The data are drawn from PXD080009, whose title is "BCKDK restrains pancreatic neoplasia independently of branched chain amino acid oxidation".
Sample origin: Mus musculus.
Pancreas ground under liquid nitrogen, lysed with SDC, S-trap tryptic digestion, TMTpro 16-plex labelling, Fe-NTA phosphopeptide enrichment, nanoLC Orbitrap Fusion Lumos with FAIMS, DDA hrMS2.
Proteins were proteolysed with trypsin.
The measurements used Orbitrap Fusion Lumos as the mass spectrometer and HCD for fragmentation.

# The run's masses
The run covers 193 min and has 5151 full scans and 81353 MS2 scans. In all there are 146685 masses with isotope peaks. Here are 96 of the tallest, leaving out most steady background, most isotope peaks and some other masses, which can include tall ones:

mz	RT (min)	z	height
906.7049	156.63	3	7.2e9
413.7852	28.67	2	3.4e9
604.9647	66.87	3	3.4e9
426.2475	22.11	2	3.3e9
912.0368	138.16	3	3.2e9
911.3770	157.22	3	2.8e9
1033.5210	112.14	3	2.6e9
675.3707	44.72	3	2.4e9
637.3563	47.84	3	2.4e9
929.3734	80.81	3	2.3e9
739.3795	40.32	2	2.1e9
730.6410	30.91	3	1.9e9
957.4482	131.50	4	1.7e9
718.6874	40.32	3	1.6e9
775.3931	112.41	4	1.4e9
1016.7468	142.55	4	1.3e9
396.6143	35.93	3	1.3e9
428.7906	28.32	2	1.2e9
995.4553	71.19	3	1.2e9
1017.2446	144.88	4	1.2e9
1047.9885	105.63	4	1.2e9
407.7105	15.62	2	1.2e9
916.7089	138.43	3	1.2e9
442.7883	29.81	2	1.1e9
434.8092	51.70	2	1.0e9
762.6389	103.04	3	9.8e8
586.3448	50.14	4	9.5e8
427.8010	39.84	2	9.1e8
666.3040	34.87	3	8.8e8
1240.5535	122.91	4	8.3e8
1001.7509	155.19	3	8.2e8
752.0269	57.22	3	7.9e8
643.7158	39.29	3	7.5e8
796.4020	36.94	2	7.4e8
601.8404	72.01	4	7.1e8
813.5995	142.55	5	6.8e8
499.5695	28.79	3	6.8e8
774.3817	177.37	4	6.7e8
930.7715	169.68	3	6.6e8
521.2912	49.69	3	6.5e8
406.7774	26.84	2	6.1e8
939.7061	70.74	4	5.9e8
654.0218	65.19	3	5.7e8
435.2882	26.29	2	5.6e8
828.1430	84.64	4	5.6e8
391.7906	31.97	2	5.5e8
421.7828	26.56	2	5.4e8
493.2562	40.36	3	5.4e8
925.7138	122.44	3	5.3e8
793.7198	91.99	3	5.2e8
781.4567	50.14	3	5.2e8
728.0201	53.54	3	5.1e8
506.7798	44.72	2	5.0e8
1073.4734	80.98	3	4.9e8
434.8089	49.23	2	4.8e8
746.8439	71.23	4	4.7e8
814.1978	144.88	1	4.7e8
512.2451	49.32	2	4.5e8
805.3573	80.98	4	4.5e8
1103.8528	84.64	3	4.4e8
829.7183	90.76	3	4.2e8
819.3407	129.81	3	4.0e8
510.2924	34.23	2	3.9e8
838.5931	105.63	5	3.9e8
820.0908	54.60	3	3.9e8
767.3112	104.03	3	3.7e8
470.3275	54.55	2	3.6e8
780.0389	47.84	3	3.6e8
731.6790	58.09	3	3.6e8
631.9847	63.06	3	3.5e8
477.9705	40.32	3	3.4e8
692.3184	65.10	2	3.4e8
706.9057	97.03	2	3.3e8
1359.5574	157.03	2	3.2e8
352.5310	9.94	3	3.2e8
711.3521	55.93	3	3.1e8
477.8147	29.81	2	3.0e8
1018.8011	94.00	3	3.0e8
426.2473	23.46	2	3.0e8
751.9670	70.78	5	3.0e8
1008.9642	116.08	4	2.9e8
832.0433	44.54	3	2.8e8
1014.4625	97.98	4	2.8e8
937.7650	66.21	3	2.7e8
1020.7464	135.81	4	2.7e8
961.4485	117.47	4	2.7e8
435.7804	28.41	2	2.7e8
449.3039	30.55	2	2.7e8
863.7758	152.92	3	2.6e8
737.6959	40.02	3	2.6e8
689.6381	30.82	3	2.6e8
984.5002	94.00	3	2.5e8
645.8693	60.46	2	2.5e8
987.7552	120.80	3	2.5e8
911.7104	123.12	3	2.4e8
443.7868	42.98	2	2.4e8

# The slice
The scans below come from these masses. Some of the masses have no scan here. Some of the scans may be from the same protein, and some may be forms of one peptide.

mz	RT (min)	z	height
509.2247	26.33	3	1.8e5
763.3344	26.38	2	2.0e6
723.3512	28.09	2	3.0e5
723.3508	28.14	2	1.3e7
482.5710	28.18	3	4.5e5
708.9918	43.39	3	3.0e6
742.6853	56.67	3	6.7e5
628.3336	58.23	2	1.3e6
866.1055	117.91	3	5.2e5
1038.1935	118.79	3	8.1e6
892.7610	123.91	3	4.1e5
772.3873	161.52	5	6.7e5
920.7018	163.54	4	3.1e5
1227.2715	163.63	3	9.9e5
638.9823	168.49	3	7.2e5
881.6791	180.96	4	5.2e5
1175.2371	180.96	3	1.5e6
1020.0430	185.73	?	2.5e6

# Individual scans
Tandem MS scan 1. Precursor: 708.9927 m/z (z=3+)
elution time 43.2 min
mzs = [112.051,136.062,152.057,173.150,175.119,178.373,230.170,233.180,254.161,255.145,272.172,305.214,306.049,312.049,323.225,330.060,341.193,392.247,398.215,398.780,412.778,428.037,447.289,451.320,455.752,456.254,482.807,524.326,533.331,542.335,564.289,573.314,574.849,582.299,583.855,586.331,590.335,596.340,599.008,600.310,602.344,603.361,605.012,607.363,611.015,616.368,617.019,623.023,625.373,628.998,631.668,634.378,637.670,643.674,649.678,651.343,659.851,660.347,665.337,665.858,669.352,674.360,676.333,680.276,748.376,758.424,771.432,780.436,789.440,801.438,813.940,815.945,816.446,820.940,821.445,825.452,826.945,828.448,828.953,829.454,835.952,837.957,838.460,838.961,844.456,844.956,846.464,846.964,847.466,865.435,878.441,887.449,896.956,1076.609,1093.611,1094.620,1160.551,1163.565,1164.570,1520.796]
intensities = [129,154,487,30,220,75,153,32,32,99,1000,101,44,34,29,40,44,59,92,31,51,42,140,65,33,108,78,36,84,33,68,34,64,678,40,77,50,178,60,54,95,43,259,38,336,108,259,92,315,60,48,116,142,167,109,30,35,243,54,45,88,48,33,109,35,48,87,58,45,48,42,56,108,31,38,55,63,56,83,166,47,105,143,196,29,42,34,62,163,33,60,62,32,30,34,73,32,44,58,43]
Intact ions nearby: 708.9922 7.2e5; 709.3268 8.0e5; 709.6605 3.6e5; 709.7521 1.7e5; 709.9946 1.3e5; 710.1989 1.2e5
Best candidate: (tmtpro)-SK(tmtpro)S(ph)ATTT(ph)PSGS(ph)PR [0.95]
Source protein: AP2-associated protein kinase 1 (Aak1, Q3UHJ0)
What each peak is: 175.119 = y_1, 254.161 = y_2-18, 255.145 = y_2-17, 272.172 = y_2, 305.214 = cleaved tag, 341.193 = y_3-98, 392.247 = b_1, 398.215 = y_4-98, 412.778 = b_2^2, 447.289 = b_3-98^2, 482.807 = b_4-98^2, 533.331 = b_5-98^2, 573.314 = b_5-18^2, 582.299 = y_6-98, 583.855 = b_6-98^2, 674.360 = b_7-98^2, 676.333 = precursor-98^3, 680.276 = y_6

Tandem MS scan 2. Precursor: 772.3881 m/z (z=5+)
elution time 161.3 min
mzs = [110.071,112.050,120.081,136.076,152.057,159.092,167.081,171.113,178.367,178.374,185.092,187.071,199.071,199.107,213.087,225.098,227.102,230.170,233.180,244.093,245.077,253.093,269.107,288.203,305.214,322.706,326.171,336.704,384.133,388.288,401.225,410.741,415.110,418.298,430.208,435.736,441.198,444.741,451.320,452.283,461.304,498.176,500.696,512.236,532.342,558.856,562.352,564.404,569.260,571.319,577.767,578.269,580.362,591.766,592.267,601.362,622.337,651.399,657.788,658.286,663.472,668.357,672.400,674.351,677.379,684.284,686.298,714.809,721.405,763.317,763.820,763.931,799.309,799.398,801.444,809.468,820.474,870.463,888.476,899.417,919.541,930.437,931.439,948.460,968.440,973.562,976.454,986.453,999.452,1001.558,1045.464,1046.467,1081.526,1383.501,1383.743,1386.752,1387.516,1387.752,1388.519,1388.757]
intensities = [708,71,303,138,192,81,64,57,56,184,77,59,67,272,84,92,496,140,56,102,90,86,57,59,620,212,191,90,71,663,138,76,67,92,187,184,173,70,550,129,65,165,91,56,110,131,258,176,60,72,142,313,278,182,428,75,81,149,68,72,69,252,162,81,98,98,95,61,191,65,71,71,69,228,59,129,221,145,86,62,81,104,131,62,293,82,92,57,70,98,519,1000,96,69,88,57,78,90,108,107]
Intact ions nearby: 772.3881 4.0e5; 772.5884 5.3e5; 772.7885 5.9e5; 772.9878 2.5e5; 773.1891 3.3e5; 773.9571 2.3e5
Best candidate: (tmtpro)-LGGS(ph)AESLIPGFQPTQGDAFTTPSFSAGTAEK(tmtpro) [0.90]
Source protein: AP2-associated protein kinase 1 (Aak1, Q3UHJ0)
What each peak is: 120.081 = immonium F, 305.214 = cleaved tag, 418.298 = b_1, 451.320 = y_1, 532.342 = b_3, 562.352 = y_2-18, 580.362 = y_2, 601.362 = b_4-98, 651.399 = y_3, 672.400 = b_5-98, 801.444 = b_6-98, 809.468 = y_5, 888.476 = b_7-98, 899.417 = b_6, 968.440 = b_7-18, 986.453 = b_7, 1001.558 = b_8-98, 1081.526 = b_8-18

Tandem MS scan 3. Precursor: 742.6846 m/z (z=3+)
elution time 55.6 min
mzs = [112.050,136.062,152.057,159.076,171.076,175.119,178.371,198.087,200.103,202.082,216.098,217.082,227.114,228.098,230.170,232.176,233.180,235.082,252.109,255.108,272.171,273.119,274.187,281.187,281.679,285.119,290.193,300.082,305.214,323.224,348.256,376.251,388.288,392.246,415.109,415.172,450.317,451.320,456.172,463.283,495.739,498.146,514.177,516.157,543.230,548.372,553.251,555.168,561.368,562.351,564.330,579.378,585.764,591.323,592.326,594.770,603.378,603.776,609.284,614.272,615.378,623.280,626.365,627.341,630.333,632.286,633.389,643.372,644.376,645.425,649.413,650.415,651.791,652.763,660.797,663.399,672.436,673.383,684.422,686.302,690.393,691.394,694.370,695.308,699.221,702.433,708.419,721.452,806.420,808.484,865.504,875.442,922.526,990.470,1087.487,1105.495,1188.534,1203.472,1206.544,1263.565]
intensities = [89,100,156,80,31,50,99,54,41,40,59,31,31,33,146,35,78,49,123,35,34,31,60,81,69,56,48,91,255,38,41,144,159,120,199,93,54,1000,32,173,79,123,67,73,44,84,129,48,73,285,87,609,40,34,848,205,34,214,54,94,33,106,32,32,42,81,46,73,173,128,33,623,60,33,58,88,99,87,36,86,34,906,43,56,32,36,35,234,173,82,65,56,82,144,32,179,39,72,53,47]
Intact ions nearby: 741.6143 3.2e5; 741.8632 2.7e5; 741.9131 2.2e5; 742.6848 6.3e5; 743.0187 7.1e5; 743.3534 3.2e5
Best candidate: (tmtpro)-SAEVDS(ph)DDTGGSAAQK(tmtpro) [0.99]
Source protein: Kinesin-1 heavy chain (Kif5b, Q61768)
What each peak is: 159.076 = internal-TG, 198.087 = internal-TGG-18, 200.103 = internal-AQ, 202.082 = internal-GGS, 216.098 = internal-TGG, 217.082 = internal-DT, 273.119 = internal-GGSA, 281.679 = y_2-17^2, 290.193 = y_2^2, 305.214 = cleaved tag, 392.246 = b_1, 451.320 = y_1, 463.283 = b_2, 561.368 = y_2-18, 562.351 = y_2-17, 564.330 = a_3, 579.378 = y_2, 592.326 = b_3, 633.389 = y_3-17, 650.415 = y_3, 663.399 = a_4, 673.383 = b_4-18, 691.394 = b_4, 721.452 = y_4, 806.420 = b_5, 808.484 = y_5, 865.504 = y_6, 875.442 = b_6-98, 922.526 = y_7, 990.470 = b_7-98, 1105.495 = b_8-98, 1203.472 = b_8, 1206.544 = b_9-98, 1263.565 = b_10-98

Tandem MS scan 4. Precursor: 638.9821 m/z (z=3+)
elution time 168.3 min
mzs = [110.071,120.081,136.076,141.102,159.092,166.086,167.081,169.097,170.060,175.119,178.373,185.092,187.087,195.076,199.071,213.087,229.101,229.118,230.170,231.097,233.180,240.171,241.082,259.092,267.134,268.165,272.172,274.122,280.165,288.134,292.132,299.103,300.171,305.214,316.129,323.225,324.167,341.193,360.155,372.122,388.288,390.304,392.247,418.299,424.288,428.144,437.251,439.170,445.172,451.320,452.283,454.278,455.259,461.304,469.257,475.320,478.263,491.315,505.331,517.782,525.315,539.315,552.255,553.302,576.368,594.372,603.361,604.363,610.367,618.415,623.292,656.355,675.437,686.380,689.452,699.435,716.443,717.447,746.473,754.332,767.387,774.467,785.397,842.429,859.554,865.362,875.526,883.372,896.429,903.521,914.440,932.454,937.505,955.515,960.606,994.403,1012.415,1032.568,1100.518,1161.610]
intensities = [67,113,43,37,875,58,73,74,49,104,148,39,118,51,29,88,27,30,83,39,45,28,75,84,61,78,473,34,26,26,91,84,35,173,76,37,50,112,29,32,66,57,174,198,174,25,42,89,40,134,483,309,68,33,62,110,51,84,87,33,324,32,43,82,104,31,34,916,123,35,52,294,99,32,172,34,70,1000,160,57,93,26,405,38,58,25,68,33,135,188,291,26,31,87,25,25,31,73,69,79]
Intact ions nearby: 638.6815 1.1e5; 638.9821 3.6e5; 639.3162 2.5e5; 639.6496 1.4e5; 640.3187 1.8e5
Best candidate: (tmtpro)-LGELWEEMALS(ph)PR [0.99]
Source protein: G patch domain-containing protein 2-like (Gpatch2l, Q6PE65)
What each peak is: 159.092 = immonium W, 175.119 = y_1, 231.097 = internal-EE-28, 241.082 = internal-EE-18, 259.092 = internal-EE, 272.172 = y_2, 288.134 = internal-WE-28, 300.171 = internal-LW, 305.214 = cleaved tag, 316.129 = internal-WE, 341.193 = y_3-98, 390.304 = a_1, 418.299 = b_1, 439.170 = y_3, 445.172 = internal-WEE, 454.278 = y_4-98, 475.320 = b_2, 525.315 = y_5-98, 552.255 = y_4, 576.368 = a_3, 604.363 = b_3, 623.292 = y_5, 656.355 = y_6-98, 689.452 = a_4, 699.435 = b_4-18, 717.447 = b_4, 754.332 = y_6, 785.397 = y_7-98, 865.362 = y_7-18, 875.526 = a_5, 883.372 = y_7, 903.521 = b_5, 914.440 = y_8-98, 994.403 = y_8-18, 1012.415 = y_8, 1032.568 = b_6, 1100.518 = y_9-98, 1161.610 = b_7

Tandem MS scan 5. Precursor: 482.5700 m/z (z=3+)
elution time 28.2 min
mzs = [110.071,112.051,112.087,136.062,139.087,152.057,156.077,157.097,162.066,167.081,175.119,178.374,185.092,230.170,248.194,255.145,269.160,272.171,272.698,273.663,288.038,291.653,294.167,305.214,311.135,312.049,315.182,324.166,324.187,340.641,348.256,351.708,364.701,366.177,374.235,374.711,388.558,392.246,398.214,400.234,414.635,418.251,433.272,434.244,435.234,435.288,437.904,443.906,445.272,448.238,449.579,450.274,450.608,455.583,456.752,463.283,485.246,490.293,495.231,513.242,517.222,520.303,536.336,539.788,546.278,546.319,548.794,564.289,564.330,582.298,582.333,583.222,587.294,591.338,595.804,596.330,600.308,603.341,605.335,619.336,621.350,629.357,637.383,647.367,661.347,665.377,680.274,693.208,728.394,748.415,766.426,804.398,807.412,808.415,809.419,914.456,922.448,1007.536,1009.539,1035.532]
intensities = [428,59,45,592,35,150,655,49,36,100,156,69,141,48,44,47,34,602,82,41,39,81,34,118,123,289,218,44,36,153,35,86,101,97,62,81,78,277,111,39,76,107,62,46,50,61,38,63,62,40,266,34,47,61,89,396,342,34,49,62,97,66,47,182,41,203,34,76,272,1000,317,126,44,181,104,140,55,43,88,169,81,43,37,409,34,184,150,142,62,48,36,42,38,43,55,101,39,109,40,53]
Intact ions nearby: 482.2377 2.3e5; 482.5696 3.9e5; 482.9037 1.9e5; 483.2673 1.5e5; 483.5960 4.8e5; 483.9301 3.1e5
Compared with scan 1, the neutral mass is about 679.27 Da lighter. The peaks in common include that scan's b_1, y_1, y_2 and y_6.
Best candidate: (tmtpro)-SATTTPSGS(ph)PR [0.98]
Source protein: AP2-associated protein kinase 1 (Aak1, Q3UHJ0)
What each peak is: 112.087 = immonium R-17, 175.119 = y_1, 255.145 = y_2-17, 272.171 = y_2, 291.653 = y_6-98^2, 305.214 = cleaved tag, 340.641 = y_6^2, 392.246 = b_1, 398.214 = y_4-98, 435.288 = a_2, 445.272 = b_2-18, 463.283 = b_2, 485.246 = y_5-98, 536.336 = a_3, 546.319 = b_3-18, 564.330 = b_3, 582.298 = y_6-98, 583.222 = y_5, 637.383 = a_4, 647.367 = b_4-18, 665.377 = b_4, 680.274 = y_6, 748.415 = b_5-18, 766.426 = b_5, 1007.536 = b_8

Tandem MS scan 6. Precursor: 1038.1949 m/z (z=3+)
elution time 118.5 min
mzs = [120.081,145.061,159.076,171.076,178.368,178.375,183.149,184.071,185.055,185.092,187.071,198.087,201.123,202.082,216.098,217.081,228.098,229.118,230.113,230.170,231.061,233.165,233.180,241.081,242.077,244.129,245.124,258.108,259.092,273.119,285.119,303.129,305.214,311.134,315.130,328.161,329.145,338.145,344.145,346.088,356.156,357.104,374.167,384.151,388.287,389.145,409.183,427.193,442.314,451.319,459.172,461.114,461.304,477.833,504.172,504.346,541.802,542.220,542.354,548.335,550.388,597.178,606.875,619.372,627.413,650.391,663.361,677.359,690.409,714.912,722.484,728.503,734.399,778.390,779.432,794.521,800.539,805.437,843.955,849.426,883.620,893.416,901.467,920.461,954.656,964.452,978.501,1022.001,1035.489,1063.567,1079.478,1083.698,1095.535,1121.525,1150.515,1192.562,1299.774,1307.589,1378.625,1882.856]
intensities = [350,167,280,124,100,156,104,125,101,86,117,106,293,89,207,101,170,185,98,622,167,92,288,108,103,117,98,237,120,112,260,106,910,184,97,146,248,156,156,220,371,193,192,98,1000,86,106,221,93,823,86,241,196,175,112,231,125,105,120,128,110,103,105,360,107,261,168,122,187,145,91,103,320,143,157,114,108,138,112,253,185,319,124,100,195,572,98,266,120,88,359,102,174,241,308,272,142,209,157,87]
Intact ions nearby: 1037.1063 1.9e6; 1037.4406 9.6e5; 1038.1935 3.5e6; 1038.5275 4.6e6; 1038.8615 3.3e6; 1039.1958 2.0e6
Best candidate: (tmtpro)-VFQS(ph)STSQEQVYNDC(cam)AK(tmtpro)K(tmtpro) as its M+1 isotope [0.15] or (tmtpro)-VFQSS(ph)TSQEQVYNDC(cam)AK(tmtpro)K(tmtpro) as its M+1 isotope [0.10]
Source protein: Kinesin-1 heavy chain (Kif5b, Q61768), if the peptide is right
What each peak is, taking the likeliest candidate: 120.081 = immonium F, 305.214 = cleaved tag, 442.314 = y_2^2, 451.319 = y_1, 477.833 = y_3^2, 883.620 = y_2, 954.656 = y_3, 1121.525 = b_7, 1378.625 = b_9, 1882.856 = b_13

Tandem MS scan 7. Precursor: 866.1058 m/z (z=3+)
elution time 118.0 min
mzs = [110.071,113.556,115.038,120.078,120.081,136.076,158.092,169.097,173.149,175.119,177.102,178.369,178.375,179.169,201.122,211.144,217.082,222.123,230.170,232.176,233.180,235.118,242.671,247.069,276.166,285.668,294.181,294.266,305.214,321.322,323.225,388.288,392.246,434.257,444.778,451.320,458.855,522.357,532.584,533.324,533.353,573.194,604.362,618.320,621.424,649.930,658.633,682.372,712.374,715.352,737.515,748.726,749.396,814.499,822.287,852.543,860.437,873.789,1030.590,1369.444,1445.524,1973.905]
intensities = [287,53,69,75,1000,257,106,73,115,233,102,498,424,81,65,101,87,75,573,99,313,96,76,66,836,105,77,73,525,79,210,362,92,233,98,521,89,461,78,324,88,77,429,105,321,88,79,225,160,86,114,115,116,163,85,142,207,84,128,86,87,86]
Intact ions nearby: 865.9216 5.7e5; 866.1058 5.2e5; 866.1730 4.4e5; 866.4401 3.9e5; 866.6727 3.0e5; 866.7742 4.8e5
Best candidate: (tmtpro)-EVAPLT(ph)NFSDSDDTVVAK(tmtpro) [0.60] or (tmtpro)-EVAPLTNFSDS(ph)DDTVVAK(tmtpro) [0.15] or (tmtpro)-EVAPLTNFS(ph)DSDDTVVAK(tmtpro) [0.10] or (tmtpro)-EVAPLTNFSDSDDT(ph)VVAK(tmtpro) [0.05]
Source protein: G patch domain-containing protein 2-like (Gpatch2l, Q6PE65)
What each peak is, taking the likeliest candidate: 120.081 = immonium F, 305.214 = cleaved tag, 434.257 = b_1, 451.320 = y_1, 522.357 = y_2, 533.324 = b_2, 604.362 = b_3, 618.320 = y_9-18^2, 621.424 = y_3, 814.499 = b_5, 860.437 = precursor-17^3

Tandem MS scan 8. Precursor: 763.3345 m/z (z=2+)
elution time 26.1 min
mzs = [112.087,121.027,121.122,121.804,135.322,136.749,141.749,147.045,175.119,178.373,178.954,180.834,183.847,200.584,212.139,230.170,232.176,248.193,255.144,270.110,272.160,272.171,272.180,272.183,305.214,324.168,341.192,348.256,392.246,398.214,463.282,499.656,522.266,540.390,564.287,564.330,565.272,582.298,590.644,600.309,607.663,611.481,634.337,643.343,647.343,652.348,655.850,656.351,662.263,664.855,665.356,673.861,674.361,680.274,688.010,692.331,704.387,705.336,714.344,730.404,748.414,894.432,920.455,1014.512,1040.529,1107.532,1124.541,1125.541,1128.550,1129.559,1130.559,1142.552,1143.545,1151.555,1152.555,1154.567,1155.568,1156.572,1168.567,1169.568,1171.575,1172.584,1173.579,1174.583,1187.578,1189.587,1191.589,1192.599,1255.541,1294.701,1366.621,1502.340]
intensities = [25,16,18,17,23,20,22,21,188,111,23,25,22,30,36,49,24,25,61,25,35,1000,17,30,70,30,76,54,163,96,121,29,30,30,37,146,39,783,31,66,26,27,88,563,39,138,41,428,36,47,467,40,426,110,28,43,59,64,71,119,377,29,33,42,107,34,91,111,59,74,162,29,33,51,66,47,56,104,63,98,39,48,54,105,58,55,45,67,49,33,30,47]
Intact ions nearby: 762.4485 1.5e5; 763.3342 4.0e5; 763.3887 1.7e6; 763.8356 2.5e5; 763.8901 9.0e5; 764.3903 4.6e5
Relative to scan 5, this peptide measures about 79.97 Da heavier. Recurring here: that scan's b_1, b_2, b_3, y_1, y_2 and y_6.
Best candidate: (tmtpro)-SATTT(ph)PSGS(ph)PR [0.90] or (tmtpro)-SATT(ph)TPSGS(ph)PR [0.10]
Source protein: AP2-associated protein kinase 1 (Aak1, Q3UHJ0)
What each peak is, taking the likeliest candidate: 112.087 = immonium R-17, 175.119 = y_1, 255.144 = y_2-17, 272.171 = y_2, 305.214 = cleaved tag, 341.192 = y_3-98, 392.246 = b_1, 398.214 = y_4-98, 463.282 = b_2, 564.330 = b_3, 582.298 = y_6-98, 662.263 = y_6-18, 680.274 = y_6, 714.344 = precursor-98^2, 748.414 = b_5-98

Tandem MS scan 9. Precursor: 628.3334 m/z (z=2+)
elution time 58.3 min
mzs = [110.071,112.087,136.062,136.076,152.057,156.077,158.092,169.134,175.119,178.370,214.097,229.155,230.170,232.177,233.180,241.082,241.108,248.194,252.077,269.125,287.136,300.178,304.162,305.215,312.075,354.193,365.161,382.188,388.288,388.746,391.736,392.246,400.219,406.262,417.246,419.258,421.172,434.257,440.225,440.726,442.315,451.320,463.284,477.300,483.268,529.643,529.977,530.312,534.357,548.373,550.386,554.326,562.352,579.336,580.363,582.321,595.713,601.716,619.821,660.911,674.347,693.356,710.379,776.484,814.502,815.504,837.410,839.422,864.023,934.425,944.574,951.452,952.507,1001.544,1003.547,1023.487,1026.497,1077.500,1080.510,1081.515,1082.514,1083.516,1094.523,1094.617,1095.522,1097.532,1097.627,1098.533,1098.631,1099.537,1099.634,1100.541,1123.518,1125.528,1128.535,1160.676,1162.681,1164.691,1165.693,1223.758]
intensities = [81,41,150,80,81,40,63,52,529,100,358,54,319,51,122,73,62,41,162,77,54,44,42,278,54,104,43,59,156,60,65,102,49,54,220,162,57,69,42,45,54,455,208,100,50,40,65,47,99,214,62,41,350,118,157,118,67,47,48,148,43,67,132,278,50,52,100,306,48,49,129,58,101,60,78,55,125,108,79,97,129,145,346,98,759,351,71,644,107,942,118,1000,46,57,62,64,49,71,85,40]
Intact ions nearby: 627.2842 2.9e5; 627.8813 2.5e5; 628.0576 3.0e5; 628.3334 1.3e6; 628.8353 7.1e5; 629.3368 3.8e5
Best candidate: (tmtpro)-NYQELER [0.99]
Source protein: Selenoprotein M (Selenom, Q8VHC3)
What each peak is: 112.087 = immonium R-17, 136.076 = immonium Y, 158.092 = y_1-17, 175.119 = y_1, 287.136 = y_2-17, 304.162 = y_2, 305.215 = cleaved tag, 400.219 = y_3-17, 417.246 = y_3, 419.258 = b_1, 554.326 = a_2, 582.321 = b_2, 619.821 = precursor-17^2, 674.347 = y_5, 693.356 = b_3-17, 710.379 = b_3, 837.410 = y_6, 839.422 = b_4, 952.507 = b_5

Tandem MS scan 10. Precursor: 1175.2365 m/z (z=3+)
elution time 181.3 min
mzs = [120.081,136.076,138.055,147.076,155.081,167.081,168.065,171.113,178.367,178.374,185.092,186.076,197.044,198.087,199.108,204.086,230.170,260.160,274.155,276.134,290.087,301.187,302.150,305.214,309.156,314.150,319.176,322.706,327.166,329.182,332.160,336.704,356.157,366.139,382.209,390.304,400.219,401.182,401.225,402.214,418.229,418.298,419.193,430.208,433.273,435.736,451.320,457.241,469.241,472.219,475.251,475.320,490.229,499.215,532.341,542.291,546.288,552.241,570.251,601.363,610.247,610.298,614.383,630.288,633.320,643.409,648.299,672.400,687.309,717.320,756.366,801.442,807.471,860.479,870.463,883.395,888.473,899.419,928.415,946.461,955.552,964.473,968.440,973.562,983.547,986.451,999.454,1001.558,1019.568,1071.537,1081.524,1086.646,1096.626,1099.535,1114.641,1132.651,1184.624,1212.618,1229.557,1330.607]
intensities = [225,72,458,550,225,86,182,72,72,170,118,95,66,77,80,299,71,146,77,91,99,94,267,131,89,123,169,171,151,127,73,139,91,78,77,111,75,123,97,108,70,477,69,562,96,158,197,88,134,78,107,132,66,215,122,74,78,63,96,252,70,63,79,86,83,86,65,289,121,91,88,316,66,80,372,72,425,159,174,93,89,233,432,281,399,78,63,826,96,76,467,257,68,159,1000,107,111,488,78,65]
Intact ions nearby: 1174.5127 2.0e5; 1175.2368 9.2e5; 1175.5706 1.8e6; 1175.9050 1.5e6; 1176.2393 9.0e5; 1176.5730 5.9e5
Best candidate: (tmtpro)-LGGS(ph)AESLIPGFQPTQGDAFTTPSFSAGTGLQ [0.99]
Source protein: a variant or close relative of AP2-associated protein kinase 1 (Aak1, Q3UHJ0)
What each peak is: 120.081 = immonium F, 147.076 = y_1, 155.081 = internal-PG, 167.081 = internal-PS-18, 171.113 = internal-GL, 185.092 = internal-PS, 199.108 = internal-PT, 260.160 = y_2, 276.134 = internal-FQ, 302.150 = internal-PGF, 305.214 = cleaved tag, 309.156 = internal-QPT-18, 314.150 = internal-PSF-18, 327.166 = internal-QPT, 329.182 = internal-GTGL, 332.160 = internal-PSF, 390.304 = a_1, 400.219 = y_4-18, 418.229 = y_4, 418.298 = b_1, 419.193 = internal-PSFS, 430.208 = internal-PGFQ, 457.241 = y_5-18, 475.251 = y_5, 475.320 = b_2, 490.229 = internal-PSFSA, 499.215 = internal-PTQGD, 532.341 = b_3, 546.288 = y_6, 570.251 = internal-PTQGDA, 601.363 = b_4-98, 633.320 = y_7, 672.400 = b_5-98, 801.442 = b_6-98, 888.473 = b_7-98, 899.419 = b_6, 946.461 = y_10-18, 964.473 = y_10, 968.440 = b_7-18, 986.451 = b_7, 1001.558 = b_8-98, 1071.537 = a_8, 1081.524 = b_8-18, 1099.535 = b_8, 1114.641 = b_9-98, 1184.624 = a_9, 1212.618 = b_9

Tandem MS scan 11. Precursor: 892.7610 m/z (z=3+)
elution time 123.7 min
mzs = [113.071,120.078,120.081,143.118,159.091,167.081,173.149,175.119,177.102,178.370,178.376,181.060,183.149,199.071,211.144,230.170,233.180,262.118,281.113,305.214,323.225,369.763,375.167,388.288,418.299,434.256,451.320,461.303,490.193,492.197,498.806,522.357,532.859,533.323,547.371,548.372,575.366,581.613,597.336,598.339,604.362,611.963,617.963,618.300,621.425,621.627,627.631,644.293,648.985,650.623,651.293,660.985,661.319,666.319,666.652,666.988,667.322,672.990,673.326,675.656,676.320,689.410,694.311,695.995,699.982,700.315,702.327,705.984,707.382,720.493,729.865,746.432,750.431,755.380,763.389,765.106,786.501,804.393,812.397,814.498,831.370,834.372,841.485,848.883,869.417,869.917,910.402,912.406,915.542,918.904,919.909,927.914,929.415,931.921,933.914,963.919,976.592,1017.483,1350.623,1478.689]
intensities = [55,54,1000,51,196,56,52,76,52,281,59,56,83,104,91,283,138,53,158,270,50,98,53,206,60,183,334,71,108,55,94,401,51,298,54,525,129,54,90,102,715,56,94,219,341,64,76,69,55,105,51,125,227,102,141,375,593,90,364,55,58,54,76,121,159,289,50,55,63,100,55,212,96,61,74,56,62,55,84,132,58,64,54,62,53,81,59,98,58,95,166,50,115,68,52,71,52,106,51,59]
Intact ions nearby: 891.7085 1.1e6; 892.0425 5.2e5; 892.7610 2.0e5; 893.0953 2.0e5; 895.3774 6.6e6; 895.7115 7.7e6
Best candidate: (tmtpro)-EVAPLTNFS(ph)DS(ph)DDTVVAK(tmtpro) [0.55] or (tmtpro)-EVAPLT(ph)NFS(ph)DSDDTVVAK(tmtpro) [0.15] or (tmtpro)-EVAPLTNFSDS(ph)DDT(ph)VVAK(tmtpro) [0.10] or (tmtpro)-EVAPLT(ph)NFSDS(ph)DDTVVAK(tmtpro) [0.10]
Source protein: G patch domain-containing protein 2-like (Gpatch2l, Q6PE65)
What each peak is, taking the likeliest candidate: 120.081 = immonium F, 305.214 = cleaved tag, 434.256 = b_1, 451.320 = y_1, 522.357 = y_2, 533.323 = b_2, 604.362 = b_3, 621.425 = y_3, 720.493 = y_4, 786.501 = a_5, 814.498 = b_5, 915.542 = b_6

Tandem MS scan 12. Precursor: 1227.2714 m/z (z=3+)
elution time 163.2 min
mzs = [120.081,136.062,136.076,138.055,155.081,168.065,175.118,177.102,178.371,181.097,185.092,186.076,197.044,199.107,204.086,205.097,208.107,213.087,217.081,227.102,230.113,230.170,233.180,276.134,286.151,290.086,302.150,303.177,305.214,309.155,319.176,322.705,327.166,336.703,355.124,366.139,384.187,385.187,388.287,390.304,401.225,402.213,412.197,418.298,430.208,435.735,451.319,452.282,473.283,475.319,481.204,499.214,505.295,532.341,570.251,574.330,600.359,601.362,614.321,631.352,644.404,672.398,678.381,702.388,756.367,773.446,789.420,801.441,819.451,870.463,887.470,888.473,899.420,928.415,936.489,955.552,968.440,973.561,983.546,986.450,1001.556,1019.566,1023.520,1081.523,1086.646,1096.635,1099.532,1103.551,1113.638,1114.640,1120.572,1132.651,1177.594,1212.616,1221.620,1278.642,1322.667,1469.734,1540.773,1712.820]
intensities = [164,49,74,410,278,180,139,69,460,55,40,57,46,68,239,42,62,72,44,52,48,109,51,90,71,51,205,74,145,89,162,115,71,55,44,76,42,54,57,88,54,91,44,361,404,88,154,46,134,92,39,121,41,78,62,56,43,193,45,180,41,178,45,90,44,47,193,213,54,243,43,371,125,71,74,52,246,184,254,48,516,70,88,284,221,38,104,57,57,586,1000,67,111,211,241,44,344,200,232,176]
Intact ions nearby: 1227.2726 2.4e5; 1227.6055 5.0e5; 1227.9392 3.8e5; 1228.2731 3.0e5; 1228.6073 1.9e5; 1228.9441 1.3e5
Compared with scan 10, this peptide measures about 156.10 Da heavier. Recurring here: scan 10's b_1, b_2, b_3, b_6, b_7, b_8 and b_9. Shifted by that mass: that scan's y_1 to 303.177 (y_2 here), y_4 to 574.330 (y_5 here), y_5 to 631.352 (y_6 here), y_6 to 702.388 (y_7 here), y_7 to 789.420 (y_8 here).
Best candidate: (tmtpro)-LGGS(ph)AESLIPGFQPTQGDAFTTPSFSAGTGLQR [0.99]
Source protein: a variant or close relative of AP2-associated protein kinase 1 (Aak1, Q3UHJ0)
What each peak is: 120.081 = immonium F, 155.081 = internal-PG, 175.118 = y_1, 177.102 = internal-GF-28, 181.097 = internal-PT-18, 185.092 = internal-PS, 199.107 = internal-PT, 205.097 = internal-GF, 217.081 = internal-ES, 230.113 = internal-TQ, 276.134 = internal-FQ, 286.151 = y_2-17, 302.150 = internal-PGF, 303.177 = y_2, 305.214 = cleaved tag, 309.155 = internal-QPT-18, 327.166 = internal-QPT, 384.187 = internal-PTQG, 390.304 = a_1, 418.298 = b_1, 430.208 = internal-PGFQ, 473.283 = y_4, 475.319 = b_2, 499.214 = internal-PTQGD, 532.341 = b_3, 570.251 = internal-PTQGDA, 574.330 = y_5, 601.362 = b_4-98, 614.321 = y_6-17, 631.352 = y_6, 672.398 = b_5-98, 702.388 = y_7, 789.420 = y_8, 801.441 = b_6-98, 888.473 = b_7-98, 899.420 = b_6, 936.489 = y_9, 968.440 = b_7-18, 986.450 = b_7, 1001.556 = b_8-98, 1023.520 = y_10, 1081.523 = b_8-18, 1099.532 = b_8, 1103.551 = y_11-17, 1114.640 = b_9-98, 1120.572 = y_11, 1212.616 = b_9, 1221.620 = y_12, 1322.667 = y_13, 1469.734 = y_14, 1540.773 = y_15, 1712.820 = y_17

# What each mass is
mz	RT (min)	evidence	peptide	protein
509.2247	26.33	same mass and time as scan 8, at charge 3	(tmtpro)-SATTT(ph)PSGS(ph)PR (site uncertain)	Aak1
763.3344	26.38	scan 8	(tmtpro)-SATTT(ph)PSGS(ph)PR (site uncertain)	Aak1
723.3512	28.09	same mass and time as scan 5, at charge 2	(tmtpro)-SATTTPSGS(ph)PR	Aak1
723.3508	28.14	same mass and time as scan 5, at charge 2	(tmtpro)-SATTTPSGS(ph)PR	Aak1
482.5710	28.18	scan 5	(tmtpro)-SATTTPSGS(ph)PR	Aak1
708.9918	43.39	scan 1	(tmtpro)-SK(tmtpro)S(ph)ATTT(ph)PSGS(ph)PR	Aak1
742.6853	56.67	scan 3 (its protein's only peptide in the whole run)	(tmtpro)-SAEVDS(ph)DDTGGSAAQK(tmtpro)	Kif5b (rests on one peptide)
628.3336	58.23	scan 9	(tmtpro)-NYQELER	Selenom
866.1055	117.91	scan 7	(tmtpro)-EVAPLT(ph)NFSDSDDTVVAK(tmtpro) (site uncertain)	Gpatch2l
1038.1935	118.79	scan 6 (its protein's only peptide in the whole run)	(tmtpro)-VFQS(ph)STSQEQVYNDC(cam)AK(tmtpro)K(tmtpro) as its M+1 isotope (only a guess)	Kif5b, if the peptide is right (rests on one peptide)
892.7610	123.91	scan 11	(tmtpro)-EVAPLTNFS(ph)DS(ph)DDTVVAK(tmtpro) (site uncertain)	Gpatch2l
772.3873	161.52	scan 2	(tmtpro)-LGGS(ph)AESLIPGFQPTQGDAFTTPSFSAGTAEK(tmtpro)	Aak1
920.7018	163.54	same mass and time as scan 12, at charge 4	(tmtpro)-LGGS(ph)AESLIPGFQPTQGDAFTTPSFSAGTGLQR	a variant or close relative of Aak1
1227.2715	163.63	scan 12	(tmtpro)-LGGS(ph)AESLIPGFQPTQGDAFTTPSFSAGTGLQR	a variant or close relative of Aak1
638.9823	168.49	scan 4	(tmtpro)-LGELWEEMALS(ph)PR	Gpatch2l
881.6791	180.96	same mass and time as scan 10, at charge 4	(tmtpro)-LGGS(ph)AESLIPGFQPTQGDAFTTPSFSAGTGLQ	a variant or close relative of Aak1
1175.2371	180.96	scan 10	(tmtpro)-LGGS(ph)AESLIPGFQPTQGDAFTTPSFSAGTGLQ	a variant or close relative of Aak1
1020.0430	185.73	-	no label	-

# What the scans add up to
- Scans 1, 2, 5, 8, 10 and 12: 5 peptides of AP2-associated protein kinase 1 (Aak1, Q3UHJ0) or of its close relatives.
- Scans 4, 7 and 11: 2 peptides of G patch domain-containing protein 2-like (Gpatch2l, Q6PE65). These scans cover residues 21-33 and 78-95 of its 482 residues.